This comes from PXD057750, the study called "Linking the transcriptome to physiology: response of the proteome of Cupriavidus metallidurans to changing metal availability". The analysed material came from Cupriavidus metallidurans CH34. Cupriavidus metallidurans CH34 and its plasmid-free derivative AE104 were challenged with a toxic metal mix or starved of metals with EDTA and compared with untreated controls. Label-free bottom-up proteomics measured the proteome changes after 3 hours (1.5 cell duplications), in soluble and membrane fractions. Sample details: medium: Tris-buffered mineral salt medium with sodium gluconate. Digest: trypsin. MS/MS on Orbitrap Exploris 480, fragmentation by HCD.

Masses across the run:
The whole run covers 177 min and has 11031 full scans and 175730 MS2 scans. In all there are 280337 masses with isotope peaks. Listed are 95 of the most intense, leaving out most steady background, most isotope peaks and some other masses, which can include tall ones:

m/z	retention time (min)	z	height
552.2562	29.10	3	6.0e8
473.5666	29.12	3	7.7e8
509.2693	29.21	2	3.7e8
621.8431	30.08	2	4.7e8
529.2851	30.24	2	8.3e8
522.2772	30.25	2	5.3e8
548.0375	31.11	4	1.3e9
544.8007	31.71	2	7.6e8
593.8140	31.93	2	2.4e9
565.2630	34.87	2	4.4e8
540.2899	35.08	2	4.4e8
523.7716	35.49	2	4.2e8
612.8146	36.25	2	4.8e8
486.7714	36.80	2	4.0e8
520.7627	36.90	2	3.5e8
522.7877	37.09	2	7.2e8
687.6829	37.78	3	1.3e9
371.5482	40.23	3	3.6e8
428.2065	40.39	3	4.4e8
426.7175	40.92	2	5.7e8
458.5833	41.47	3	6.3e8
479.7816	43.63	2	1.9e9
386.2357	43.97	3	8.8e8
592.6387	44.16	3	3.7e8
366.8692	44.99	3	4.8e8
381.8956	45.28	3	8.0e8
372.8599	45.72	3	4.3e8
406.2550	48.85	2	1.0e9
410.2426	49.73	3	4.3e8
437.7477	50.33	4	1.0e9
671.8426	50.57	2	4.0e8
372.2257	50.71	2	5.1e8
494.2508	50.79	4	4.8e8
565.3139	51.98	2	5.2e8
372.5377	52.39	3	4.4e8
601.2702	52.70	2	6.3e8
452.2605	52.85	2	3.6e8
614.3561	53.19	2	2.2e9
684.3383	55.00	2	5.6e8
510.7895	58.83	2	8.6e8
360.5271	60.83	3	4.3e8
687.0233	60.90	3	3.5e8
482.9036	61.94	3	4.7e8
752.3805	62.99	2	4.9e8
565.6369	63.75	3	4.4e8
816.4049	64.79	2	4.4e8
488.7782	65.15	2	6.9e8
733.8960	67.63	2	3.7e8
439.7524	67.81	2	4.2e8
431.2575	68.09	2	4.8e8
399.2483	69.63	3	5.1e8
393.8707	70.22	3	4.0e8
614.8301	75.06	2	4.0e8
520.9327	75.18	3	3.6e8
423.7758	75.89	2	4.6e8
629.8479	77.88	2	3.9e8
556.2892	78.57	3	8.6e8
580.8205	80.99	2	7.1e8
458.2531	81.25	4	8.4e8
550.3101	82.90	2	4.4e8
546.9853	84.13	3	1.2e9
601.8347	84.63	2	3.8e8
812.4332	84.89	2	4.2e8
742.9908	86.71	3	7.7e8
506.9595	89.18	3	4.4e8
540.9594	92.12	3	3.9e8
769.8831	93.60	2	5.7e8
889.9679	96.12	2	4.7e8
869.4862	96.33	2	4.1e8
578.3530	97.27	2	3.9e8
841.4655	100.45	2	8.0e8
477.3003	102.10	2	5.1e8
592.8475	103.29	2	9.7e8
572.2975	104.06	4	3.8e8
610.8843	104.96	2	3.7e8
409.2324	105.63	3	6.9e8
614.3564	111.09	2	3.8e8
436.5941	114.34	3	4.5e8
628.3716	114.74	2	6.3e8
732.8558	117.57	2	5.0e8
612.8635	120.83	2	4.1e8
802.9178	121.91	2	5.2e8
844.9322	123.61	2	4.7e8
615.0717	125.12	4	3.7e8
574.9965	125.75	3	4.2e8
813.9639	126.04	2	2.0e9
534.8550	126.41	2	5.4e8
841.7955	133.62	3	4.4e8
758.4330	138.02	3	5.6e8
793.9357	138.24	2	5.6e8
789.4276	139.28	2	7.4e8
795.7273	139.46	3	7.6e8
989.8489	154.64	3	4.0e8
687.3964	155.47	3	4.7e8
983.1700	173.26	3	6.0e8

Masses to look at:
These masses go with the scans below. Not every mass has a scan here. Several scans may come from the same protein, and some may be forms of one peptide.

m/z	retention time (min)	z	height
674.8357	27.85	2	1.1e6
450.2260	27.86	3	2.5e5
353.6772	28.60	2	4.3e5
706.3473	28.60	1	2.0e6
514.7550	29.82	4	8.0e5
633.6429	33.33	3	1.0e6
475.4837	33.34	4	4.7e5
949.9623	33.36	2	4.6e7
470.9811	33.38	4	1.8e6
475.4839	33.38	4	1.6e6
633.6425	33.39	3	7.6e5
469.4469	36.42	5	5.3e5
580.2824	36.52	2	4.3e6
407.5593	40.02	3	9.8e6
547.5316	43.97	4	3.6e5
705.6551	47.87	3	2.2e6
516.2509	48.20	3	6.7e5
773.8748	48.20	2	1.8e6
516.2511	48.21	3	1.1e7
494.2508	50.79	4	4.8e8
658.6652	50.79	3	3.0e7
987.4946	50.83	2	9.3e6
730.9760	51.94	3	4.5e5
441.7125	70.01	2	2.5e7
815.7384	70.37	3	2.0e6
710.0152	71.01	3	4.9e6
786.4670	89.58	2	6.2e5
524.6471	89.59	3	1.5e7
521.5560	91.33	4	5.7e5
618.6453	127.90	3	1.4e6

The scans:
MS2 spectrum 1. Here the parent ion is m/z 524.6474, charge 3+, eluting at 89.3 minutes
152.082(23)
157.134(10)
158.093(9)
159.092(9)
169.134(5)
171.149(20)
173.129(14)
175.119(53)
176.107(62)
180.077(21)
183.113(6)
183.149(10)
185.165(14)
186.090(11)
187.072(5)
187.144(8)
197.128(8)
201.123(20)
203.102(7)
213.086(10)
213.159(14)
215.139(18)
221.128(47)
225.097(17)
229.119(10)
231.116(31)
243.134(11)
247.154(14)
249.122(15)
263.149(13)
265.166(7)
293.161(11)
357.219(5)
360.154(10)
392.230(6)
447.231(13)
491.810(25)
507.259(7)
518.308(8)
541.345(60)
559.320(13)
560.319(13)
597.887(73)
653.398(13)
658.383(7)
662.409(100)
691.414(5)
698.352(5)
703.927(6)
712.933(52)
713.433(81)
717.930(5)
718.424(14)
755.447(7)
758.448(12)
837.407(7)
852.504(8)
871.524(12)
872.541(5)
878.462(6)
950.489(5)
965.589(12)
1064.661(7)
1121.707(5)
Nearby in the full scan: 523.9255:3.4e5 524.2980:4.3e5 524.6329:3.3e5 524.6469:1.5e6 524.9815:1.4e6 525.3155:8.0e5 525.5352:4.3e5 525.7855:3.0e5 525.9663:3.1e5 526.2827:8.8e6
Peak assignments: y1-NH3 (158.093) | internal VT-CO (173.129) | y1 (175.119) | internal VT-H2O (183.113) | internal IV-CO (185.165) | internal TI-CO (187.144) | internal TI-H2O (197.128) | internal VT (201.123) | internal IV (213.159) | internal TI (215.139) | a2 (221.128) | b2-H2O (231.116) | internal EI (243.134) | b2 (249.122) | y6++ (357.219) | b3-H2O (360.154) | y8++ (491.810) | y9++ (541.345) | y10++ (597.887) | y11-H2O++ (653.398) | y11++ (662.409) | y12-H2O++ (703.927) | y12++ (712.933) | y6 (713.433) | y7-NH3 (852.504) | y8-NH3 (965.589) | y9-NH3 (1064.661)
ID: FTEIVLRPQVTIR, 0.99

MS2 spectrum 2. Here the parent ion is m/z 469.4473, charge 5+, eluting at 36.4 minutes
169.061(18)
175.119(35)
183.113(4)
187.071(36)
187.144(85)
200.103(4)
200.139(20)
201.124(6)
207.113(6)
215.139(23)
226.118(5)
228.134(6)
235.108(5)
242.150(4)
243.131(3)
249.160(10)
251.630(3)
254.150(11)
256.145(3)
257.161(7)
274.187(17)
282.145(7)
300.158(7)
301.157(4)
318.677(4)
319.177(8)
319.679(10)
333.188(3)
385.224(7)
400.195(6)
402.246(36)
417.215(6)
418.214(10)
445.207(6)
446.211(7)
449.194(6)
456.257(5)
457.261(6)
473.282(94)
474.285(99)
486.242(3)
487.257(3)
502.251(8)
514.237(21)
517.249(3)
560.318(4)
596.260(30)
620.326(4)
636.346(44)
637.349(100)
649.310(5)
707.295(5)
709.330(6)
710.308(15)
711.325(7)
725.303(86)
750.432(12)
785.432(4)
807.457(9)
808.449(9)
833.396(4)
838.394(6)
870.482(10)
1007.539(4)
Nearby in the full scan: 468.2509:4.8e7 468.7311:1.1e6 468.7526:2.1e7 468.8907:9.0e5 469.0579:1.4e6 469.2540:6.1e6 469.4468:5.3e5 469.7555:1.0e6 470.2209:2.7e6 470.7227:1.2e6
Peak assignments: y1 (175.119) | b3 (400.195) | a4 (486.242) | b4 (514.237) | y4 (560.318) | y14++ (785.432) | y7 (870.482) | y8 (1007.539)
ID: RDQNYPGAIAIHHPNVAEK[Carbamidomethyl]R, 0.35

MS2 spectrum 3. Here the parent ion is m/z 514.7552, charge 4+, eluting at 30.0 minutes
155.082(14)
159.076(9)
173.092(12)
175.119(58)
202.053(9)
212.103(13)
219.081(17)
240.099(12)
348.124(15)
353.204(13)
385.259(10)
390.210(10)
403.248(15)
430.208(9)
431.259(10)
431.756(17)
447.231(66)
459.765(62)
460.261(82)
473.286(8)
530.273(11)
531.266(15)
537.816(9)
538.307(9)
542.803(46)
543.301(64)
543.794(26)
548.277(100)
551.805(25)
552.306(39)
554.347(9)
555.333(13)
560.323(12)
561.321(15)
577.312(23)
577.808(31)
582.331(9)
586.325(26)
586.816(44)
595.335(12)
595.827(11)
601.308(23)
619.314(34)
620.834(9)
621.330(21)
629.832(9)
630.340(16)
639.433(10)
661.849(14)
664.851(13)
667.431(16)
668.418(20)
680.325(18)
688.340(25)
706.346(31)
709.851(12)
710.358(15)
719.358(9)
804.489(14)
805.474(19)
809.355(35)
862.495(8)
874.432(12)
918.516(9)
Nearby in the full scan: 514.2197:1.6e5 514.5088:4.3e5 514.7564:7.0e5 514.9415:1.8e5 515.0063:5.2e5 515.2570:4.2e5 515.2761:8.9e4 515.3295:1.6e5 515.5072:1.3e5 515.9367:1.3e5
Peak assignments: internal GP (155.082) | internal SA (159.076) | internal AT (173.092) | y1 (175.119) | internal GGP (212.103) | y3 (390.210) | b7++ (403.248) | y4-NH3 (430.208) | b8++ (431.756) | y4 (447.231) | b9++ (460.261) | y5-H2O (530.273) | y5-NH3 (531.266) | b5-NH3 (538.307) | b11-H2O++ (543.301) | b11-NH3++ (543.794) | y5 (548.277) | b11++ (552.306) | b5 (555.333) | b12-H2O++ (586.816) | b12++ (595.827) | y6-H2O (601.308) | y6 (619.314) | b6 (668.418) | y7-H2O (688.340) | y7 (706.346) | b14-H2O++ (710.358) | b14++ (719.358) | b7 (805.474) | b8 (862.495)
ID: RVLGQ[Deamidated]LHGGPSSC[Carbamidomethyl]SATGTNR, 0.90

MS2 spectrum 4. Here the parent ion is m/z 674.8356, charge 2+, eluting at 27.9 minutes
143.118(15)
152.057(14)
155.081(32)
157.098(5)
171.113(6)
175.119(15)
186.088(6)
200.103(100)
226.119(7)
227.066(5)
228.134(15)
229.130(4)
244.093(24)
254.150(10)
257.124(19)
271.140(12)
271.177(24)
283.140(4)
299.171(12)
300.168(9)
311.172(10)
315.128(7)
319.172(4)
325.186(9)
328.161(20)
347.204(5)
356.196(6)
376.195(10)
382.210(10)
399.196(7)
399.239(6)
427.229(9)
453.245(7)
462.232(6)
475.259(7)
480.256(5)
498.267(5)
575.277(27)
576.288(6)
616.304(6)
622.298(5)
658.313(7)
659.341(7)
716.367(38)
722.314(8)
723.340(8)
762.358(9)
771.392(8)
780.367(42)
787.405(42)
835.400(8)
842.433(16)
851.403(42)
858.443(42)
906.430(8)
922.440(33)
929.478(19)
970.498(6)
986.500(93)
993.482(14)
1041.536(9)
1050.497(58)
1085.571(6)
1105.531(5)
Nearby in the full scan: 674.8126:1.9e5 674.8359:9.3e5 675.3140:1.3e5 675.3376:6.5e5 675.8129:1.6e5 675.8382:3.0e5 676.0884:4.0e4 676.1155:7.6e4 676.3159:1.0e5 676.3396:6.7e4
Peak assignments: y1 (175.119) | b3 (200.103) | internal AVG (228.134) | internal GAAA (271.140) | a4 (271.177) | b4 (299.171) | y3 (319.172) | b5 (356.196) | y4 (376.195) | b6 (427.229) | y5 (475.259) | b7-H2O (480.256) | b7 (498.267) | y6 (622.298) | y8-CH4SO (716.367) | y7 (723.340) | y8-H2O (762.358) | y8 (780.367) | y9-CH4SO (787.405) | y9 (851.403) | y10-CH4SO (858.443) | y10 (922.440) | y11-CH4SO (929.478) | y12-CH4SO (986.500) | y11 (993.482) | y12 (1050.497) | y13-CH4SO (1085.571)
ID: GAAVGAAAGTM[Oxidation]VGGSR, 0.99
Probably mixed in: DQAQALM[Oxidation]PSSER [z=2] - b2 (244.093) | b3 (315.128) | y5 (575.277) | y6 (722.314) | y7 (835.400) | y8 (906.430) | y10 (1105.531)

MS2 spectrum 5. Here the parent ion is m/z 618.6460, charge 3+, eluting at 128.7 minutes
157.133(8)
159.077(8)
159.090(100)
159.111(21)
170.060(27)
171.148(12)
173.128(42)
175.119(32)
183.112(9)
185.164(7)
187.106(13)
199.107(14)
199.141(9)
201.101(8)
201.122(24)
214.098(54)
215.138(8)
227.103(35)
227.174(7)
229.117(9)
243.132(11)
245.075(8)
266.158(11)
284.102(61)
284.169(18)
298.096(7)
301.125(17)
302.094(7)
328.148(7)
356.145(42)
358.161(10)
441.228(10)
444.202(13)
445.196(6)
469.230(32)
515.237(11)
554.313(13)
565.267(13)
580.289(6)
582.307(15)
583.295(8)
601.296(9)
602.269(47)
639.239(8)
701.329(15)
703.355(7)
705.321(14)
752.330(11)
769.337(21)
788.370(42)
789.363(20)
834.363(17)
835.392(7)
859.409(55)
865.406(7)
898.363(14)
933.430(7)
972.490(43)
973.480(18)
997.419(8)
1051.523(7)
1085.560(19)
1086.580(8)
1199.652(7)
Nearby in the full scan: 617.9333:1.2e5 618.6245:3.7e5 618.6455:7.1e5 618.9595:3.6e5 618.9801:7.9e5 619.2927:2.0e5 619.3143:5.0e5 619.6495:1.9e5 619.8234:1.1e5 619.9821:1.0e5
Peak assignments: internal AS (159.077) | imm(W) (159.090) | internal SV-CO (159.111) | internal SV (187.106) | internal PE-CO (199.107) | internal EL-CO (215.138) | internal PE (227.103) | internal LL (227.174) | internal EL (243.132) | y2-H2O (266.158) | b2-NH3 (284.102) | y2 (284.169) | internal C[Carbamidomethyl]H (298.096) | b2 (301.125) | internal PEE (356.145) | y3 (444.202) | internal PEEL (469.230) | y4 (515.237) | internal PEELL (582.307) | y5 (602.269) | b5-NH3 (639.239) | y6 (701.329) | b6-NH3 (752.330) | b6 (769.337) | y7 (788.370) | y8 (859.409) | b7-NH3 (865.406) | y9 (972.490) | y10 (1085.560)
ID: WNPEELLLASVSAC[Carbamidomethyl]HK, 0.99

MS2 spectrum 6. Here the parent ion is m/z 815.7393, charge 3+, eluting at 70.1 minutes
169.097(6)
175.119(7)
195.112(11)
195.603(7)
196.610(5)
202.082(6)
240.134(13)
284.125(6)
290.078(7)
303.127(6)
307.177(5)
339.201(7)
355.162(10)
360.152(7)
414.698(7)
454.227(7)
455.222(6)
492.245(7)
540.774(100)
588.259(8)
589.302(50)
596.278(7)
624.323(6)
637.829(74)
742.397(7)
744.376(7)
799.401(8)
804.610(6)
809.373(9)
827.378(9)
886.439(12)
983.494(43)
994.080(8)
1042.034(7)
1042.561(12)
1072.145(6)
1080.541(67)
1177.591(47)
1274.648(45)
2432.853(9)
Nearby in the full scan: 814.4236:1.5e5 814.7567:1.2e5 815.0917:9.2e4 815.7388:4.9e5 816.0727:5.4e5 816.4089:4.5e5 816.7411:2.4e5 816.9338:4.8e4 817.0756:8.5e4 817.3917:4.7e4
Peak assignments: internal PA (169.097) | y1 (175.119) | internal PP (195.112) | b2 (202.082) | internal PAA (240.134) | internal DPA (284.125) | b3 (303.127) | internal PAAV (339.201) | internal DPAA (355.162) | b4 (360.152) | b5-H2O (455.222) | y11++ (492.245) | y12++ (540.774) | b6 (588.259) | y13++ (589.302) | y14++ (637.829) | y8 (742.397) | y9 (799.401) | b9-H2O (809.373) | b9 (827.378) | y10 (886.439) | y11 (983.494) | y12 (1080.541) | y13 (1177.591) | y14 (1274.648)
ID: SNTGIDPAAVSSAPPPPSGPAVGGGER, 0.99

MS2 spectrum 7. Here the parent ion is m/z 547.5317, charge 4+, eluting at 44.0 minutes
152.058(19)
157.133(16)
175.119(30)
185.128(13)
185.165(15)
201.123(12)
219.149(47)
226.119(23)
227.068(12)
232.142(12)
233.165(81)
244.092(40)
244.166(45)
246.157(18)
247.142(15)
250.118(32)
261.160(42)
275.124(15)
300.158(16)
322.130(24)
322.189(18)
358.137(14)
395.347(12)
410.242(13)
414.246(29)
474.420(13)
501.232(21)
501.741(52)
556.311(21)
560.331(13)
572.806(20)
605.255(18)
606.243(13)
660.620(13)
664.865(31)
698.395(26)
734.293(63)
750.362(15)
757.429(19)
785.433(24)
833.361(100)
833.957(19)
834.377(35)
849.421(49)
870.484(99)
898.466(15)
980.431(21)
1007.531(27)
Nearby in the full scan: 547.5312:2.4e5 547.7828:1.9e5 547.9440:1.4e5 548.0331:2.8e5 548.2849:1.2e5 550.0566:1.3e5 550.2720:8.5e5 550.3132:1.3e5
Peak assignments: y1 (175.119) | internal PGA (226.119) | b2-NH3 (227.068) | b2 (244.092) | internal VAE (300.158) | internal AIH (322.189) | b3 (358.137) | internal PGAIA (410.242) | y15+++ (556.311) | y9++ (572.806) | y11++ (664.865) | y14++ (785.433) | y15++ (833.957) | y7 (870.484) | y8 (1007.531)
ID: DQNYPGAIAIHHPNVAEK[Carbamidomethyl]R, 0.65

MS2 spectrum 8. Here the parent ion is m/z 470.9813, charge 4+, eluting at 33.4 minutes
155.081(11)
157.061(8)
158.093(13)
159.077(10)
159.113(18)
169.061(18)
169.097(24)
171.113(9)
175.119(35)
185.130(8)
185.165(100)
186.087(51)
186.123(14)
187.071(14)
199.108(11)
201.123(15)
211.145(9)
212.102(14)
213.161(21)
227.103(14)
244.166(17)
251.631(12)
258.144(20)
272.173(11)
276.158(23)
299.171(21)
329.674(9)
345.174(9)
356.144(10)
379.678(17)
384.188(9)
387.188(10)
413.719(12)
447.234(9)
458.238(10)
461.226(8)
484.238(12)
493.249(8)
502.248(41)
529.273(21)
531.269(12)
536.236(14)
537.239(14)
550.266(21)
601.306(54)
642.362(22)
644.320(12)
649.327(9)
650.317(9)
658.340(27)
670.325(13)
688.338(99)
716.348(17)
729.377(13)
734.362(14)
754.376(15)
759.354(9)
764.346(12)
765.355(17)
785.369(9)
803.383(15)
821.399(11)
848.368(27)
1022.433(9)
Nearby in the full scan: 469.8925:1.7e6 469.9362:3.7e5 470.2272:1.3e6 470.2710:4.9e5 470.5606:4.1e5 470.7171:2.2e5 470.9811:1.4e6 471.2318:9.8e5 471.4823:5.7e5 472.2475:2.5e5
Peak assignments: y1-NH3 (158.093) | y1 (175.119) | a2 (185.165) | internal GGP (212.102) | b2 (213.161) | internal LGQ (299.171) | y4 (447.234) | y6 (601.306) | y7-H2O (670.325) | y7 (688.338) | y8 (848.368) | y10 (1022.433)
ID: VLGQLHGGPSSC[Carbamidomethyl]SAT[Dehydrated]GTNR, 0.35

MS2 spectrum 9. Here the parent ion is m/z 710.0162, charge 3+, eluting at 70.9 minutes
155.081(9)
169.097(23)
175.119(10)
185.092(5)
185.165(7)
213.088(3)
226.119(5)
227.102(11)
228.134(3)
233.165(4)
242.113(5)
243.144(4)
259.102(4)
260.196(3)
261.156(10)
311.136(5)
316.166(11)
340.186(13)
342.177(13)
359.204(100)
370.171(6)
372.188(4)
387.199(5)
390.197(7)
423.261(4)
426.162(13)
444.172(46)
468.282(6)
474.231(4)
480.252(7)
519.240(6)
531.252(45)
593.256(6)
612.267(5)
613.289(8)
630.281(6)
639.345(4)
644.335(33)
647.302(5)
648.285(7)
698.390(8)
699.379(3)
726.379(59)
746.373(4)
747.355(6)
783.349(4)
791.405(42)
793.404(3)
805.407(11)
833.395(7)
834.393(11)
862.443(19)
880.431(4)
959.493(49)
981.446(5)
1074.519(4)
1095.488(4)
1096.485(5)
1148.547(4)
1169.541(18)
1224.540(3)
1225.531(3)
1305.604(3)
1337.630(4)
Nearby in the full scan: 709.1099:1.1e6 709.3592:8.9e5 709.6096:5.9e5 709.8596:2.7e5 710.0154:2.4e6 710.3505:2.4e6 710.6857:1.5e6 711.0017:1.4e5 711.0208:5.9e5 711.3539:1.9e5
Peak assignments: internal PG (155.081) | internal PA (169.097) | y1 (175.119) | internal PS (185.092) | internal DP (213.088) | internal PE (227.102) | internal PGS (242.113) | internal NK (243.144) | b3 (259.102) | internal PAF (316.166) | internal PEI (340.186) | y3-NH3 (342.177) | y3 (359.204) | b4-NH3 (370.171) | b4 (387.199) | internal PGSSD (444.172) | internal KPEI (468.282) | y4 (474.231) | y9++ (480.252) | y5 (531.252) | b6 (613.289) | y6 (644.335) | b7 (726.379) | y7 (791.405) | y8 (862.443) | y9 (959.493) | y10 (1074.519) | b12 (1169.541) | y13 (1305.604) | b14 (1337.630)
ID: SGNKPEIPGSSDPAFLGDPSR, 0.99
Probably mixed in: VLKDEGYVEDFSVQEEGGK [z=3] - y3 (261.156) | y4 (390.197) | y5 (519.240) | y6 (647.302) | y7 (746.373) | b7 (805.407) | y8 (833.395) | y10 (1095.488) | b10 (1148.547) | y11 (1224.540)

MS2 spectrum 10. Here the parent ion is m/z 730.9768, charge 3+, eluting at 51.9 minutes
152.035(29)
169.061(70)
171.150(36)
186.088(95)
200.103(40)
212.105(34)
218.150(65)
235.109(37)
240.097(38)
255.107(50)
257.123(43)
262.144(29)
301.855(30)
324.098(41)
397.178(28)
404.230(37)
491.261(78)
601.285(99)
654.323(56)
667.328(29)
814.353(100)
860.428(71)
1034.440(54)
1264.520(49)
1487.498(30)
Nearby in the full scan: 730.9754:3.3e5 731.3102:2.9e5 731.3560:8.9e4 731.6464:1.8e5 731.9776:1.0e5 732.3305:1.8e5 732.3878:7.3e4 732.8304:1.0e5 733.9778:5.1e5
Peak assignments: b2-NH3 (169.061) | b2 (186.088) | internal AQ (200.103) | y2 (218.150) | b3-H2O (255.107) | internal QQ (257.123) | internal YC[Carbamidomethyl] (324.098) | b5-H2O (397.178) | y3 (404.230) | y4 (491.261) | y5 (654.323) | y6 (814.353) | y8 (1034.440)
ID: GQSAAQQQQDDGYC[Carbamidomethyl]YSWAK, 0.90

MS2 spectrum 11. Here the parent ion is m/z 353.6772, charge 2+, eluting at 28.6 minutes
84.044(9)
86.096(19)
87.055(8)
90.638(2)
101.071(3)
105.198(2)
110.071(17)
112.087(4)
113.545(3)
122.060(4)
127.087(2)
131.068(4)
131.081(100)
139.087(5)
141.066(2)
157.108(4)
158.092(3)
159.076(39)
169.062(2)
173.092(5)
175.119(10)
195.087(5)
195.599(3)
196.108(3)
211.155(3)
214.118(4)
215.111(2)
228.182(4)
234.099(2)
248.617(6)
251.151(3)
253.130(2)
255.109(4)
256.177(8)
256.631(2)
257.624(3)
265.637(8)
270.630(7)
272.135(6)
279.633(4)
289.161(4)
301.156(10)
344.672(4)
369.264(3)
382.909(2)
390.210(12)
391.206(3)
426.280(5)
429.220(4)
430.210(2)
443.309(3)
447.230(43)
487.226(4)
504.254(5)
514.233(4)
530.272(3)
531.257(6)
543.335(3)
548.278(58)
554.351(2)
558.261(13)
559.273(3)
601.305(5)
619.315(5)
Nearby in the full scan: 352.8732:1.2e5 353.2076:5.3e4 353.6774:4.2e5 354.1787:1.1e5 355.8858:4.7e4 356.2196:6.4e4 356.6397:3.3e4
Compared with scan 3, the neutral mass is about 1349.65 Da lighter. The peaks in common include that scan's y1, y3, y4, y5 and y6.
Peak assignments: imm(N) (87.055) | imm(R-NH3) (112.087) | a2 (131.081) | b2-H2O (141.066) | y1-H2O (157.108) | y1-NH3 (158.092) | b2 (159.076) | internal AT (173.092) | y1 (175.119) | y4-H2O++ (215.111) | y5-H2O++ (265.637) | y2-NH3 (272.135) | y2 (289.161) | y6-H2O++ (301.156) | prec-H2O++ (344.672) | y3 (390.210) | y4-H2O (429.220) | y4 (447.230) | y5-H2O (530.272) | y5 (548.278) | y6-H2O (601.305) | y6 (619.315)
ID: SATGTNR, 0.99

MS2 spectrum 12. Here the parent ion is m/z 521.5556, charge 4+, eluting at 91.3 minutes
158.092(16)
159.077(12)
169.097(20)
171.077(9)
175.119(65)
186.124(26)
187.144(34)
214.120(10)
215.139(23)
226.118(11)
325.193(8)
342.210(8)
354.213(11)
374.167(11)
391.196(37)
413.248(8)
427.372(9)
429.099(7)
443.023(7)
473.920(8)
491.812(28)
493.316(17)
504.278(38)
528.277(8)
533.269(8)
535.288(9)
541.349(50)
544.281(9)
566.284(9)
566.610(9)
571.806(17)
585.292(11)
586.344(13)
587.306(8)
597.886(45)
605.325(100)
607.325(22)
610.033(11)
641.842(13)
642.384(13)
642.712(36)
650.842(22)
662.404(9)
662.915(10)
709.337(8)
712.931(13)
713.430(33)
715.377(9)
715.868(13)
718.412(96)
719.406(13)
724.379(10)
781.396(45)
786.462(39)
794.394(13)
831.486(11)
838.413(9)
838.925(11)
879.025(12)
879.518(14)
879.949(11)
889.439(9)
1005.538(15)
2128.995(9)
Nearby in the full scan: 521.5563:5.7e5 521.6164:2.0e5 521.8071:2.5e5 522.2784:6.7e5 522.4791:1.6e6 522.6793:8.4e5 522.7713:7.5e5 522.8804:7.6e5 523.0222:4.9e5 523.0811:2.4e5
Compared with scan 1, this peptide measures about 511.27 Da heavier. Shared peaks include that scan's y1, y6, y8++, y9++, y10++, y11++ and y12++.
Peak assignments: y1-NH3 (158.092) | b2 (159.077) | y1 (175.119) | y3-H2O++ (186.124) | internal PAK[Carbamidomethyl] (354.213) | y8++ (491.812) | y9++ (541.349) | y14+++ (586.344) | y10++ (597.886) | y15+++ (610.033) | y16+++ (642.384) | y11++ (662.404) | y12++ (712.931) | y6 (713.430) | y13++ (786.462) | y14++ (879.025) | b8 (889.439)
ID: ASPAK[Carbamidomethyl]FTEIVLRPQVTIR, 0.90

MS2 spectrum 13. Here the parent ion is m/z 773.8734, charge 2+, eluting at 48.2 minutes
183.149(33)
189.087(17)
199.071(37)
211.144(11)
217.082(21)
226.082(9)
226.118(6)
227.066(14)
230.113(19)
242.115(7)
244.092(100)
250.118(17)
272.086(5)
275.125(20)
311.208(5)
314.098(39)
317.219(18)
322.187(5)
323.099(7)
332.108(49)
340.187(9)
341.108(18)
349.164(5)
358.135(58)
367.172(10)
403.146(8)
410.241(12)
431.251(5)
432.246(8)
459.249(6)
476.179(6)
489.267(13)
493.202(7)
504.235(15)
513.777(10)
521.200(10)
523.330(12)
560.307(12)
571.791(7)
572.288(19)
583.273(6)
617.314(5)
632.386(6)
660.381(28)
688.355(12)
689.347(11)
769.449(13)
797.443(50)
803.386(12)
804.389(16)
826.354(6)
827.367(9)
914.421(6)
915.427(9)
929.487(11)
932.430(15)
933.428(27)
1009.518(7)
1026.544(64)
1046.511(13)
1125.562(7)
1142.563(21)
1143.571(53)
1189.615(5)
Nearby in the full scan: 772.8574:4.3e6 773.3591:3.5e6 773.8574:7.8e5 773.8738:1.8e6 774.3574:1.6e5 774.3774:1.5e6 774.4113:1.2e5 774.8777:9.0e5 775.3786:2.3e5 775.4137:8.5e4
Peak assignments: b2-H2O (226.082) | internal PGA (226.118) | b2-NH3 (227.066) | y2 (230.113) | b2 (244.092) | internal AIH (322.187) | b3-NH3 (341.108) | y3-H2O (349.164) | b3 (358.135) | y3 (367.172) | internal PGAIA (410.241) | internal AIHH (459.249) | a4 (493.202) | y4 (504.235) | y10++ (513.777) | b4 (521.200) | y5 (617.314) | y6 (688.355) | y9 (929.487) | y10-NH3 (1009.518) | y10 (1026.544) | y11 (1189.615)
ID: DQNYPGAIAIHHPN, 0.99

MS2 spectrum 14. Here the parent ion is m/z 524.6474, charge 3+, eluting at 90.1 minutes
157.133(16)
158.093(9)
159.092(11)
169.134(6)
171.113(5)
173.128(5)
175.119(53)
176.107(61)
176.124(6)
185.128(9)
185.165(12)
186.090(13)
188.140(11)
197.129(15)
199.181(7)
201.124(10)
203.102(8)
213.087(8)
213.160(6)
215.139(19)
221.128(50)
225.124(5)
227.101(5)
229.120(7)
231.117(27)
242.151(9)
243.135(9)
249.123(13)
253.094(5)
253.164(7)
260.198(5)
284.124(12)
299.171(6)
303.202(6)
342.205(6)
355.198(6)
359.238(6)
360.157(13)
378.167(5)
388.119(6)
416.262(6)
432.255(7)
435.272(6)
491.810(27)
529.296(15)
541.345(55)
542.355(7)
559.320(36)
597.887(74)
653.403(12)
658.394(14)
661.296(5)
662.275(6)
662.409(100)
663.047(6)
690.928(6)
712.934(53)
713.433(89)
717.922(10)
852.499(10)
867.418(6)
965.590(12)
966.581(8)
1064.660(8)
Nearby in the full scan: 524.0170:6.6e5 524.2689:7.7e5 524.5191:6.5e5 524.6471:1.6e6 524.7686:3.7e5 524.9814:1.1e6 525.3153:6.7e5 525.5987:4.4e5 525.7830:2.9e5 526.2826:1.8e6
Same precursor as scan 1. Shared peaks include scan 1's b2, y1, y6, y8++, y9++, y10++, y11++ and y12++.
Peak assignments: y1-NH3 (158.093) | internal VT-CO (173.128) | y1 (175.119) | y1 iso1 (176.124) | internal IV-CO (185.165) | internal TI-H2O (197.129) | internal VT (201.124) | internal IV (213.160) | internal TI (215.139) | a2 (221.128) | internal EI-H2O (225.124) | internal EI (243.135) | b2 (249.123) | b3-H2O (360.157) | b3 (378.167) | y7++ (435.272) | y8++ (491.810) | y9++ (541.345) | y10++ (597.887) | y11-H2O++ (653.403) | y11++ (662.409) | y12++ (712.934) | y6 (713.433) | y7-NH3 (852.499) | y8-NH3 (965.590) | y9-NH3 (1064.660)
ID: FTEIVLRPQVTIR, 0.99

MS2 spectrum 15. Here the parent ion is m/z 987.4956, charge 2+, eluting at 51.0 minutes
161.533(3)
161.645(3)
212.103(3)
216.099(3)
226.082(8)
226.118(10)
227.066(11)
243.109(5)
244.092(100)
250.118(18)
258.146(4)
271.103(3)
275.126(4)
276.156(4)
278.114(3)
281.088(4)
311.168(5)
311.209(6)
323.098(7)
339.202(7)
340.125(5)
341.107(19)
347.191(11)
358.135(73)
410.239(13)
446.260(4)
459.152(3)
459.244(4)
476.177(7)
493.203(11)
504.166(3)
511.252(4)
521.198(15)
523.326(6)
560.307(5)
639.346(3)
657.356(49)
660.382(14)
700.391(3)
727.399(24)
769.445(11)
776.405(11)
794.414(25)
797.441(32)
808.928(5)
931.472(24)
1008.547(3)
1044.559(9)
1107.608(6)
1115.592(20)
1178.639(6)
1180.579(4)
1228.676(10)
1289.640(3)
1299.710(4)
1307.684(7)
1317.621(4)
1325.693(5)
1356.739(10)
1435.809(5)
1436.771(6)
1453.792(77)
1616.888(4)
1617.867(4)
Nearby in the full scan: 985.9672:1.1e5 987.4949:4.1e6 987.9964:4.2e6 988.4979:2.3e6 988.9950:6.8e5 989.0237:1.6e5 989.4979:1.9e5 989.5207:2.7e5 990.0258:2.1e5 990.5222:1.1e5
Relative to scan 13, this peptide measures about 427.24 Da heavier. Shared peaks include that scan's b2, b3 and b4. Shifted by that mass: scan 13's y2 to 657.356 (y6 here), y3 to 794.414 (y7 here), y4 to 931.472 (y8 here), y5 to 1044.559 (y9 here), y6 to 1115.592 (y10 here).
Peak assignments: internal PN (212.103) | a2 (216.099) | b2-H2O (226.082) | internal PGA (226.118) | b2-NH3 (227.066) | internal QN (243.109) | b2 (244.092) | internal NY-CO (250.118) | y2-H2O (258.146) | internal HH (275.126) | y2 (276.156) | internal NY (278.114) | internal PNV (311.168) | internal PGAI (339.202) | b3-H2O (340.125) | b3-NH3 (341.107) | y3 (347.191) | b3 (358.135) | internal PGAIA (410.239) | y4 (446.260) | internal AIHH (459.244) | a4 (493.203) | b4-NH3 (504.166) | internal PNVAE (511.252) | b4 (521.198) | internal PGAIAI (523.326) | y5 (560.307) | y6-H2O (639.346) | y6 (657.356) | y14++ (727.399) | y7-H2O (776.405) | y7 (794.414) | y15++ (808.928) | y8 (931.472) | y9 (1044.559) | y10 (1115.592) | b11 (1180.579) | y11 (1228.676) | a12 (1289.640) | y12 (1299.710) | b12 (1317.621) | y13 (1356.739) | y14-NH3 (1436.771) | y14 (1453.792)
ID: DQNYPGAIAIHHPNVAEK, 0.99

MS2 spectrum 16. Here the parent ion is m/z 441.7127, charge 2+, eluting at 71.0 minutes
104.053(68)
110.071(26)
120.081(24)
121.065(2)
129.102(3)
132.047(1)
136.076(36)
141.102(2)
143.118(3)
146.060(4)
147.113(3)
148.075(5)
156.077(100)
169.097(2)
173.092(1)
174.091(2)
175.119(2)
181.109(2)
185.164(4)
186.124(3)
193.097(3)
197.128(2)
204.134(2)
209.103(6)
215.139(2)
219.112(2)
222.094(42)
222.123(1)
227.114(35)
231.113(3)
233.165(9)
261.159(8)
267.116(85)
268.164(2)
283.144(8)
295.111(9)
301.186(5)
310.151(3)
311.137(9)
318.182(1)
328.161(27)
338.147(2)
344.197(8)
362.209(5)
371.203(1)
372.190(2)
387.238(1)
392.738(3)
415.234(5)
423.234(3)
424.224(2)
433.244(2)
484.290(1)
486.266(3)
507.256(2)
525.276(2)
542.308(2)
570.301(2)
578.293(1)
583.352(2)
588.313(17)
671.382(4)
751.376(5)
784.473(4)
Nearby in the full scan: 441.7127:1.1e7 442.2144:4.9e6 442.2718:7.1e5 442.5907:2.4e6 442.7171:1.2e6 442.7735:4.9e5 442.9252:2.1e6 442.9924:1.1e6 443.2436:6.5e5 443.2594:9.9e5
Peak assignments: imm(M) (104.053) | imm(H) (110.071) | imm(F) (120.081) | imm(Y) (136.076) | y1 (156.077) | internal TA (173.092) | internal LT-H2O (197.128) | y2-H2O (209.103) | internal LT (215.139) | y2 (227.114) | internal FL-CO (233.165) | internal FL (261.159) | a2 (267.116) | internal YF-CO (283.144) | b2 (295.111) | y3-H2O (310.151) | internal YF (311.137) | y3 (328.161) | internal FLT-H2O (344.197) | internal FLT (362.209) | y4-H2O (423.234) | internal YFL (424.224) | internal FLTA (433.244) | y5-H2O (570.301) | y5 (588.313) | y6 (751.376)
ID: MYFLTAH, 0.95

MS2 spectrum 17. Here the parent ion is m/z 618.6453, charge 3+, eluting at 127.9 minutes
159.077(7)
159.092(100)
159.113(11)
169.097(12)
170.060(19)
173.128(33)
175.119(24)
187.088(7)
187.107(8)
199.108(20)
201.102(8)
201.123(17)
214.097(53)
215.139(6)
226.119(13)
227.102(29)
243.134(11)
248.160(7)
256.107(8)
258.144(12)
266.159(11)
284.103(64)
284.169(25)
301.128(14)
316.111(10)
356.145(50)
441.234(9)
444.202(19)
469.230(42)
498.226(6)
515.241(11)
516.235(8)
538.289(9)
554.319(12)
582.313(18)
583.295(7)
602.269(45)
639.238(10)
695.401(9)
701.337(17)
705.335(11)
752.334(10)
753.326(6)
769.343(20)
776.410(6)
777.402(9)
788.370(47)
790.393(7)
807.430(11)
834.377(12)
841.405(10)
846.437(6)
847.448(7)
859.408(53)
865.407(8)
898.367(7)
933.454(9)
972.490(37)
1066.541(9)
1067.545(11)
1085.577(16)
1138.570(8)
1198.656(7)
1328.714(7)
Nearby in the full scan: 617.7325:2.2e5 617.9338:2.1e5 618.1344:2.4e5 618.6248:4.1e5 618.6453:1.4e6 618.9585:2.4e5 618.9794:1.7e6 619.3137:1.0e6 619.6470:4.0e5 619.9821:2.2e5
Same precursor as scan 5. Recurring here: scan 5's y3, y4, y5, y6, y7, y8, y9 and y10.
Peak assignments: internal AS (159.077) | imm(W) (159.092) | internal SV-CO (159.113) | internal SV-H2O (169.097) | internal SV (187.107) | internal PE-CO (199.108) | internal EL-CO (215.139) | internal PE (227.102) | internal EL (243.134) | internal ASV (258.144) | y2-H2O (266.159) | b2-NH3 (284.103) | y2 (284.169) | b2 (301.128) | internal PEE (356.145) | y3 (444.202) | internal PEEL (469.230) | y4 (515.241) | internal PEELL (582.313) | y5 (602.269) | b5-NH3 (639.238) | y6 (701.337) | b6 (769.343) | y14++ (777.402) | y7 (788.370) | y8-H2O (841.405) | y8 (859.408) | b7-NH3 (865.407) | y9 (972.490) | y10 (1085.577) | y11 (1198.656)
ID: WNPEELLLASVSAC[Carbamidomethyl]HK, 0.99

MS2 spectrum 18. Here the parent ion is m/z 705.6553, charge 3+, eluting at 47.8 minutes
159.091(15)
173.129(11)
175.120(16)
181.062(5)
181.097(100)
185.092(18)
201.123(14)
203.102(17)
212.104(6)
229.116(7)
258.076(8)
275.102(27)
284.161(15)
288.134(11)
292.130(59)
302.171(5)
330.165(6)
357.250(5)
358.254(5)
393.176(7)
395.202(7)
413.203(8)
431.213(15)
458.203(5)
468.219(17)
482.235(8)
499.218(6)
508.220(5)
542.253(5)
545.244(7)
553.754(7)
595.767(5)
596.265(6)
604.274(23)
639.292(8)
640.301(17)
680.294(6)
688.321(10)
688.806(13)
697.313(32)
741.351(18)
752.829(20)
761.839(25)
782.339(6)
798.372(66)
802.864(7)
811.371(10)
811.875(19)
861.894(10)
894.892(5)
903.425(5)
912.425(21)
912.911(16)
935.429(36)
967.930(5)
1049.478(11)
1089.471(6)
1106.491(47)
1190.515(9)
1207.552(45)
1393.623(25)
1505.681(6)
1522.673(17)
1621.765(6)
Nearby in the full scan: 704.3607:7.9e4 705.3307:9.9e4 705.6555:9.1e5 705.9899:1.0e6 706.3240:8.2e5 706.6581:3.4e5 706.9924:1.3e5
Peak assignments: imm(W) (159.091) | internal TV-CO (173.129) | y1 (175.120) | internal TT-H2O (185.092) | internal TV (201.123) | internal TT (203.102) | internal VE (229.116) | b2-NH3 (275.102) | internal TTV-H2O (284.161) | internal WT (288.134) | b2 (292.130) | internal TTV (302.171) | internal TVE (330.165) | b3 (393.176) | y3 (395.202) | internal TTVE (431.213) | y9++ (468.219) | y4 (482.235) | y11-NH3++ (545.244) | y11++ (553.754) | y12-NH3++ (595.767) | y12-NH3++ iso1 (596.265) | y12++ (604.274) | y6 (640.301) | y13-H2O++ (688.321) | y13-NH3++ (688.806) | y13++ (697.313) | y7 (741.351) | y14-H2O++ (752.829) | y14++ (761.839) | y8 (798.372) | y15-NH3++ (802.864) | y15++ (811.371) | y16++ (861.894) | y17-H2O++ (903.425) | y17++ (912.425) | y9 (935.429) | y18-NH3++ (967.930) | y10 (1049.478) | y11-NH3 (1089.471) | y11 (1106.491) | y12-NH3 (1190.515) | y12 (1207.552) | y13 (1393.623) | y14 (1522.673)
ID: YQTTVEWTGNHGTGTSGYR, 0.99

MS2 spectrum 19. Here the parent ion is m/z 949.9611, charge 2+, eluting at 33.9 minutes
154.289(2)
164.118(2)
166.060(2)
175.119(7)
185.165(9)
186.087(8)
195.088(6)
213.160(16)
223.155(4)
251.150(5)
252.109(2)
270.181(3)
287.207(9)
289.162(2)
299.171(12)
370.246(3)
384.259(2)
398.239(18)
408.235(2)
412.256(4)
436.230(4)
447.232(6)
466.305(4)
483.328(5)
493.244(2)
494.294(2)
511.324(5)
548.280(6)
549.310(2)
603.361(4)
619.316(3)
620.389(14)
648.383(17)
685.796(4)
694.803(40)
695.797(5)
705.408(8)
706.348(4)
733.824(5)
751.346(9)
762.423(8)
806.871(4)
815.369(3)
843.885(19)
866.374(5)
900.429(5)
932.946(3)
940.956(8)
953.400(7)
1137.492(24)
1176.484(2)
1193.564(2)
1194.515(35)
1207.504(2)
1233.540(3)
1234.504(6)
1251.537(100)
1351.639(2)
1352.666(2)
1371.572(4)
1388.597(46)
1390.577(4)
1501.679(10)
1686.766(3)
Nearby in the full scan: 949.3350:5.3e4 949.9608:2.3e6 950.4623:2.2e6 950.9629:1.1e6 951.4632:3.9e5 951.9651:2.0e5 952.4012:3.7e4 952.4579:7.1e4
Against scan 11, this peptide measures about 1192.57 Da heavier. Recurring here: scan 11's y1, y2, y4, y5 and y6. Shifted by that mass: that scan's b2 to 1351.639 (b14 here).
Peak assignments: y1 (175.119) | a2 (185.165) | internal GQ (186.087) | internal HG (195.088) | b2 (213.160) | internal LH-CO (223.155) | internal LH (251.150) | internal HGG (252.109) | b3 (270.181) | y2 (289.162) | internal LGQ (299.171) | a4 (370.246) | b4 (398.239) | internal LGQL (412.256) | internal GQLH (436.230) | y4 (447.232) | a5 (483.328) | b5-NH3 (494.294) | b5 (511.324) | y5 (548.280) | y6 (619.316) | a6 (620.389) | b6 (648.383) | y14-H2O++ (685.796) | y14++ (694.803) | b7 (705.408) | y7 (706.348) | y15++ (751.346) | b8 (762.423) | y16-NH3++ (806.871) | y16++ (815.369) | y17++ (843.885) | y8 (866.374) | y18++ (900.429) | prec-H2O++ (940.956) | y9 (953.400) | y11 (1137.492) | b12 (1193.564) | y12 (1194.515) | y13-H2O (1233.540) | y13-NH3 (1234.504) | y13 (1251.537) | b14 (1351.639) | y14-NH3 (1371.572) | y14 (1388.597) | y15 (1501.679) | y17 (1686.766)
ID: VLGQLHGGPSSC[Carbamidomethyl]SATGTNR, 0.99

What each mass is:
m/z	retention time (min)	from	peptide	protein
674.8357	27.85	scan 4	GAAVGAAAGTM[Oxidation]VGGSR	Glycine-zipper-containing OmpA-like membrane domain-containing protein (Q1LMP1)
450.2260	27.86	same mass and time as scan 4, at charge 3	GAAVGAAAGTM[Oxidation]VGGSR	Glycine-zipper-containing OmpA-like membrane domain-containing protein (Q1LMP1)
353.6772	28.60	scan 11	SATGTNR	Protease 1 (P15636) of Achromobacter lyticus, a contaminant
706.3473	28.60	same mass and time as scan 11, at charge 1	SATGTNR	Protease 1 (P15636) of Achromobacter lyticus, a contaminant
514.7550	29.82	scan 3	RVLGQ[Deamidated]LHGGPSSC[Carbamidomethyl]SATGTNR	Protease 1 (P15636) of Achromobacter lyticus, a contaminant
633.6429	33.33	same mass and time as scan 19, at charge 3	VLGQLHGGPSSC[Carbamidomethyl]SATGTNR	Protease 1 (P15636) of Achromobacter lyticus, a contaminant
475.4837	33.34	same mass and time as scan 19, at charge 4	VLGQLHGGPSSC[Carbamidomethyl]SATGTNR	Protease 1 (P15636) of Achromobacter lyticus, a contaminant
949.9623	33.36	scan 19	VLGQLHGGPSSC[Carbamidomethyl]SATGTNR	Protease 1 (P15636) of Achromobacter lyticus, a contaminant
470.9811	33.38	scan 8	VLGQLHGGPSSC[Carbamidomethyl]SAT[Dehydrated]GTNR (only a guess)	Protease 1 (P15636) of Achromobacter lyticus, a contaminant, if the peptide is right
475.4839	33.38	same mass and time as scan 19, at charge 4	VLGQLHGGPSSC[Carbamidomethyl]SATGTNR	Protease 1 (P15636) of Achromobacter lyticus, a contaminant
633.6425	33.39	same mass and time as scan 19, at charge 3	VLGQLHGGPSSC[Carbamidomethyl]SATGTNR	Protease 1 (P15636) of Achromobacter lyticus, a contaminant
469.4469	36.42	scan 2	RDQNYPGAIAIHHPNVAEK[Carbamidomethyl]R (only a guess)	Protease 1 (P15636) of Achromobacter lyticus, a contaminant, if the peptide is right
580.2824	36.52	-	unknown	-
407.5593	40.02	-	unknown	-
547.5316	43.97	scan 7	DQNYPGAIAIHHPNVAEK[Carbamidomethyl]R (uncertain)	Protease 1 (P15636) of Achromobacter lyticus, a contaminant, if the peptide is right
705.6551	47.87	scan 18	YQTTVEWTGNHGTGTSGYR	OsmC-like protein (Q1LLY9)
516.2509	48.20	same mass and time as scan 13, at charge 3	DQNYPGAIAIHHPN	Protease 1 (P15636) of Achromobacter lyticus, a contaminant
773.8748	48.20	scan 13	DQNYPGAIAIHHPN	Protease 1 (P15636) of Achromobacter lyticus, a contaminant
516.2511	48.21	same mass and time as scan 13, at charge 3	DQNYPGAIAIHHPN	Protease 1 (P15636) of Achromobacter lyticus, a contaminant
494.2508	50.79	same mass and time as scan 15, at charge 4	DQNYPGAIAIHHPNVAEK	Protease 1 (P15636) of Achromobacter lyticus, a contaminant
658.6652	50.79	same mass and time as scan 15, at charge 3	DQNYPGAIAIHHPNVAEK	Protease 1 (P15636) of Achromobacter lyticus, a contaminant
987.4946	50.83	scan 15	DQNYPGAIAIHHPNVAEK	Protease 1 (P15636) of Achromobacter lyticus, a contaminant
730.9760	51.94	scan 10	GQSAAQQQQDDGYC[Carbamidomethyl]YSWAK	Glycine-zipper-containing OmpA-like membrane domain-containing protein (Q1LMP1)
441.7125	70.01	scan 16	MYFLTAH	Protease 1 (P15636) of Achromobacter lyticus, a contaminant
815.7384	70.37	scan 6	SNTGIDPAAVSSAPPPPSGPAVGGGER	Glycine-zipper-containing OmpA-like membrane domain-containing protein (Q1LMP1)
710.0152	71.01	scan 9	SGNKPEIPGSSDPAFLGDPSR	OsmC-like protein (Q1LLY9)
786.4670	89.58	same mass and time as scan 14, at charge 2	FTEIVLRPQVTIR	OsmC-like protein (Q1LLY9)
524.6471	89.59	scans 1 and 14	FTEIVLRPQVTIR	OsmC-like protein (Q1LLY9)
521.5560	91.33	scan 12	ASPAK[Carbamidomethyl]FTEIVLRPQVTIR	OsmC-like protein (Q1LLY9)
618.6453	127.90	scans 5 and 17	WNPEELLLASVSAC[Carbamidomethyl]HK	OsmC-like protein (Q1LLY9)

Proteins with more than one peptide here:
- Scans 1, 5, 9, 12, 14, 17 and 18: 5 peptides of OsmC-like protein (Rmet_1958, Q1LLY9). These scans cover residues 8-26, 36-72 and 101-118 of its 156 residues.
- Scans 3, 11, 13, 15, 16 and 19: 6 peptides of Protease 1 (P15636, Achromobacter lyticus), a common contaminant. These scans cover residues 255-261, 343-360 and 409-428 of its 653 residues. Scans 2, 7 and 8 may belong here too.
- Scans 4, 6 and 10: 3 peptides of Glycine-zipper-containing OmpA-like membrane domain-containing protein (Rmet_1704, Q1LMP1). These scans cover residues 34-79 and 103-118 of its 157 residues.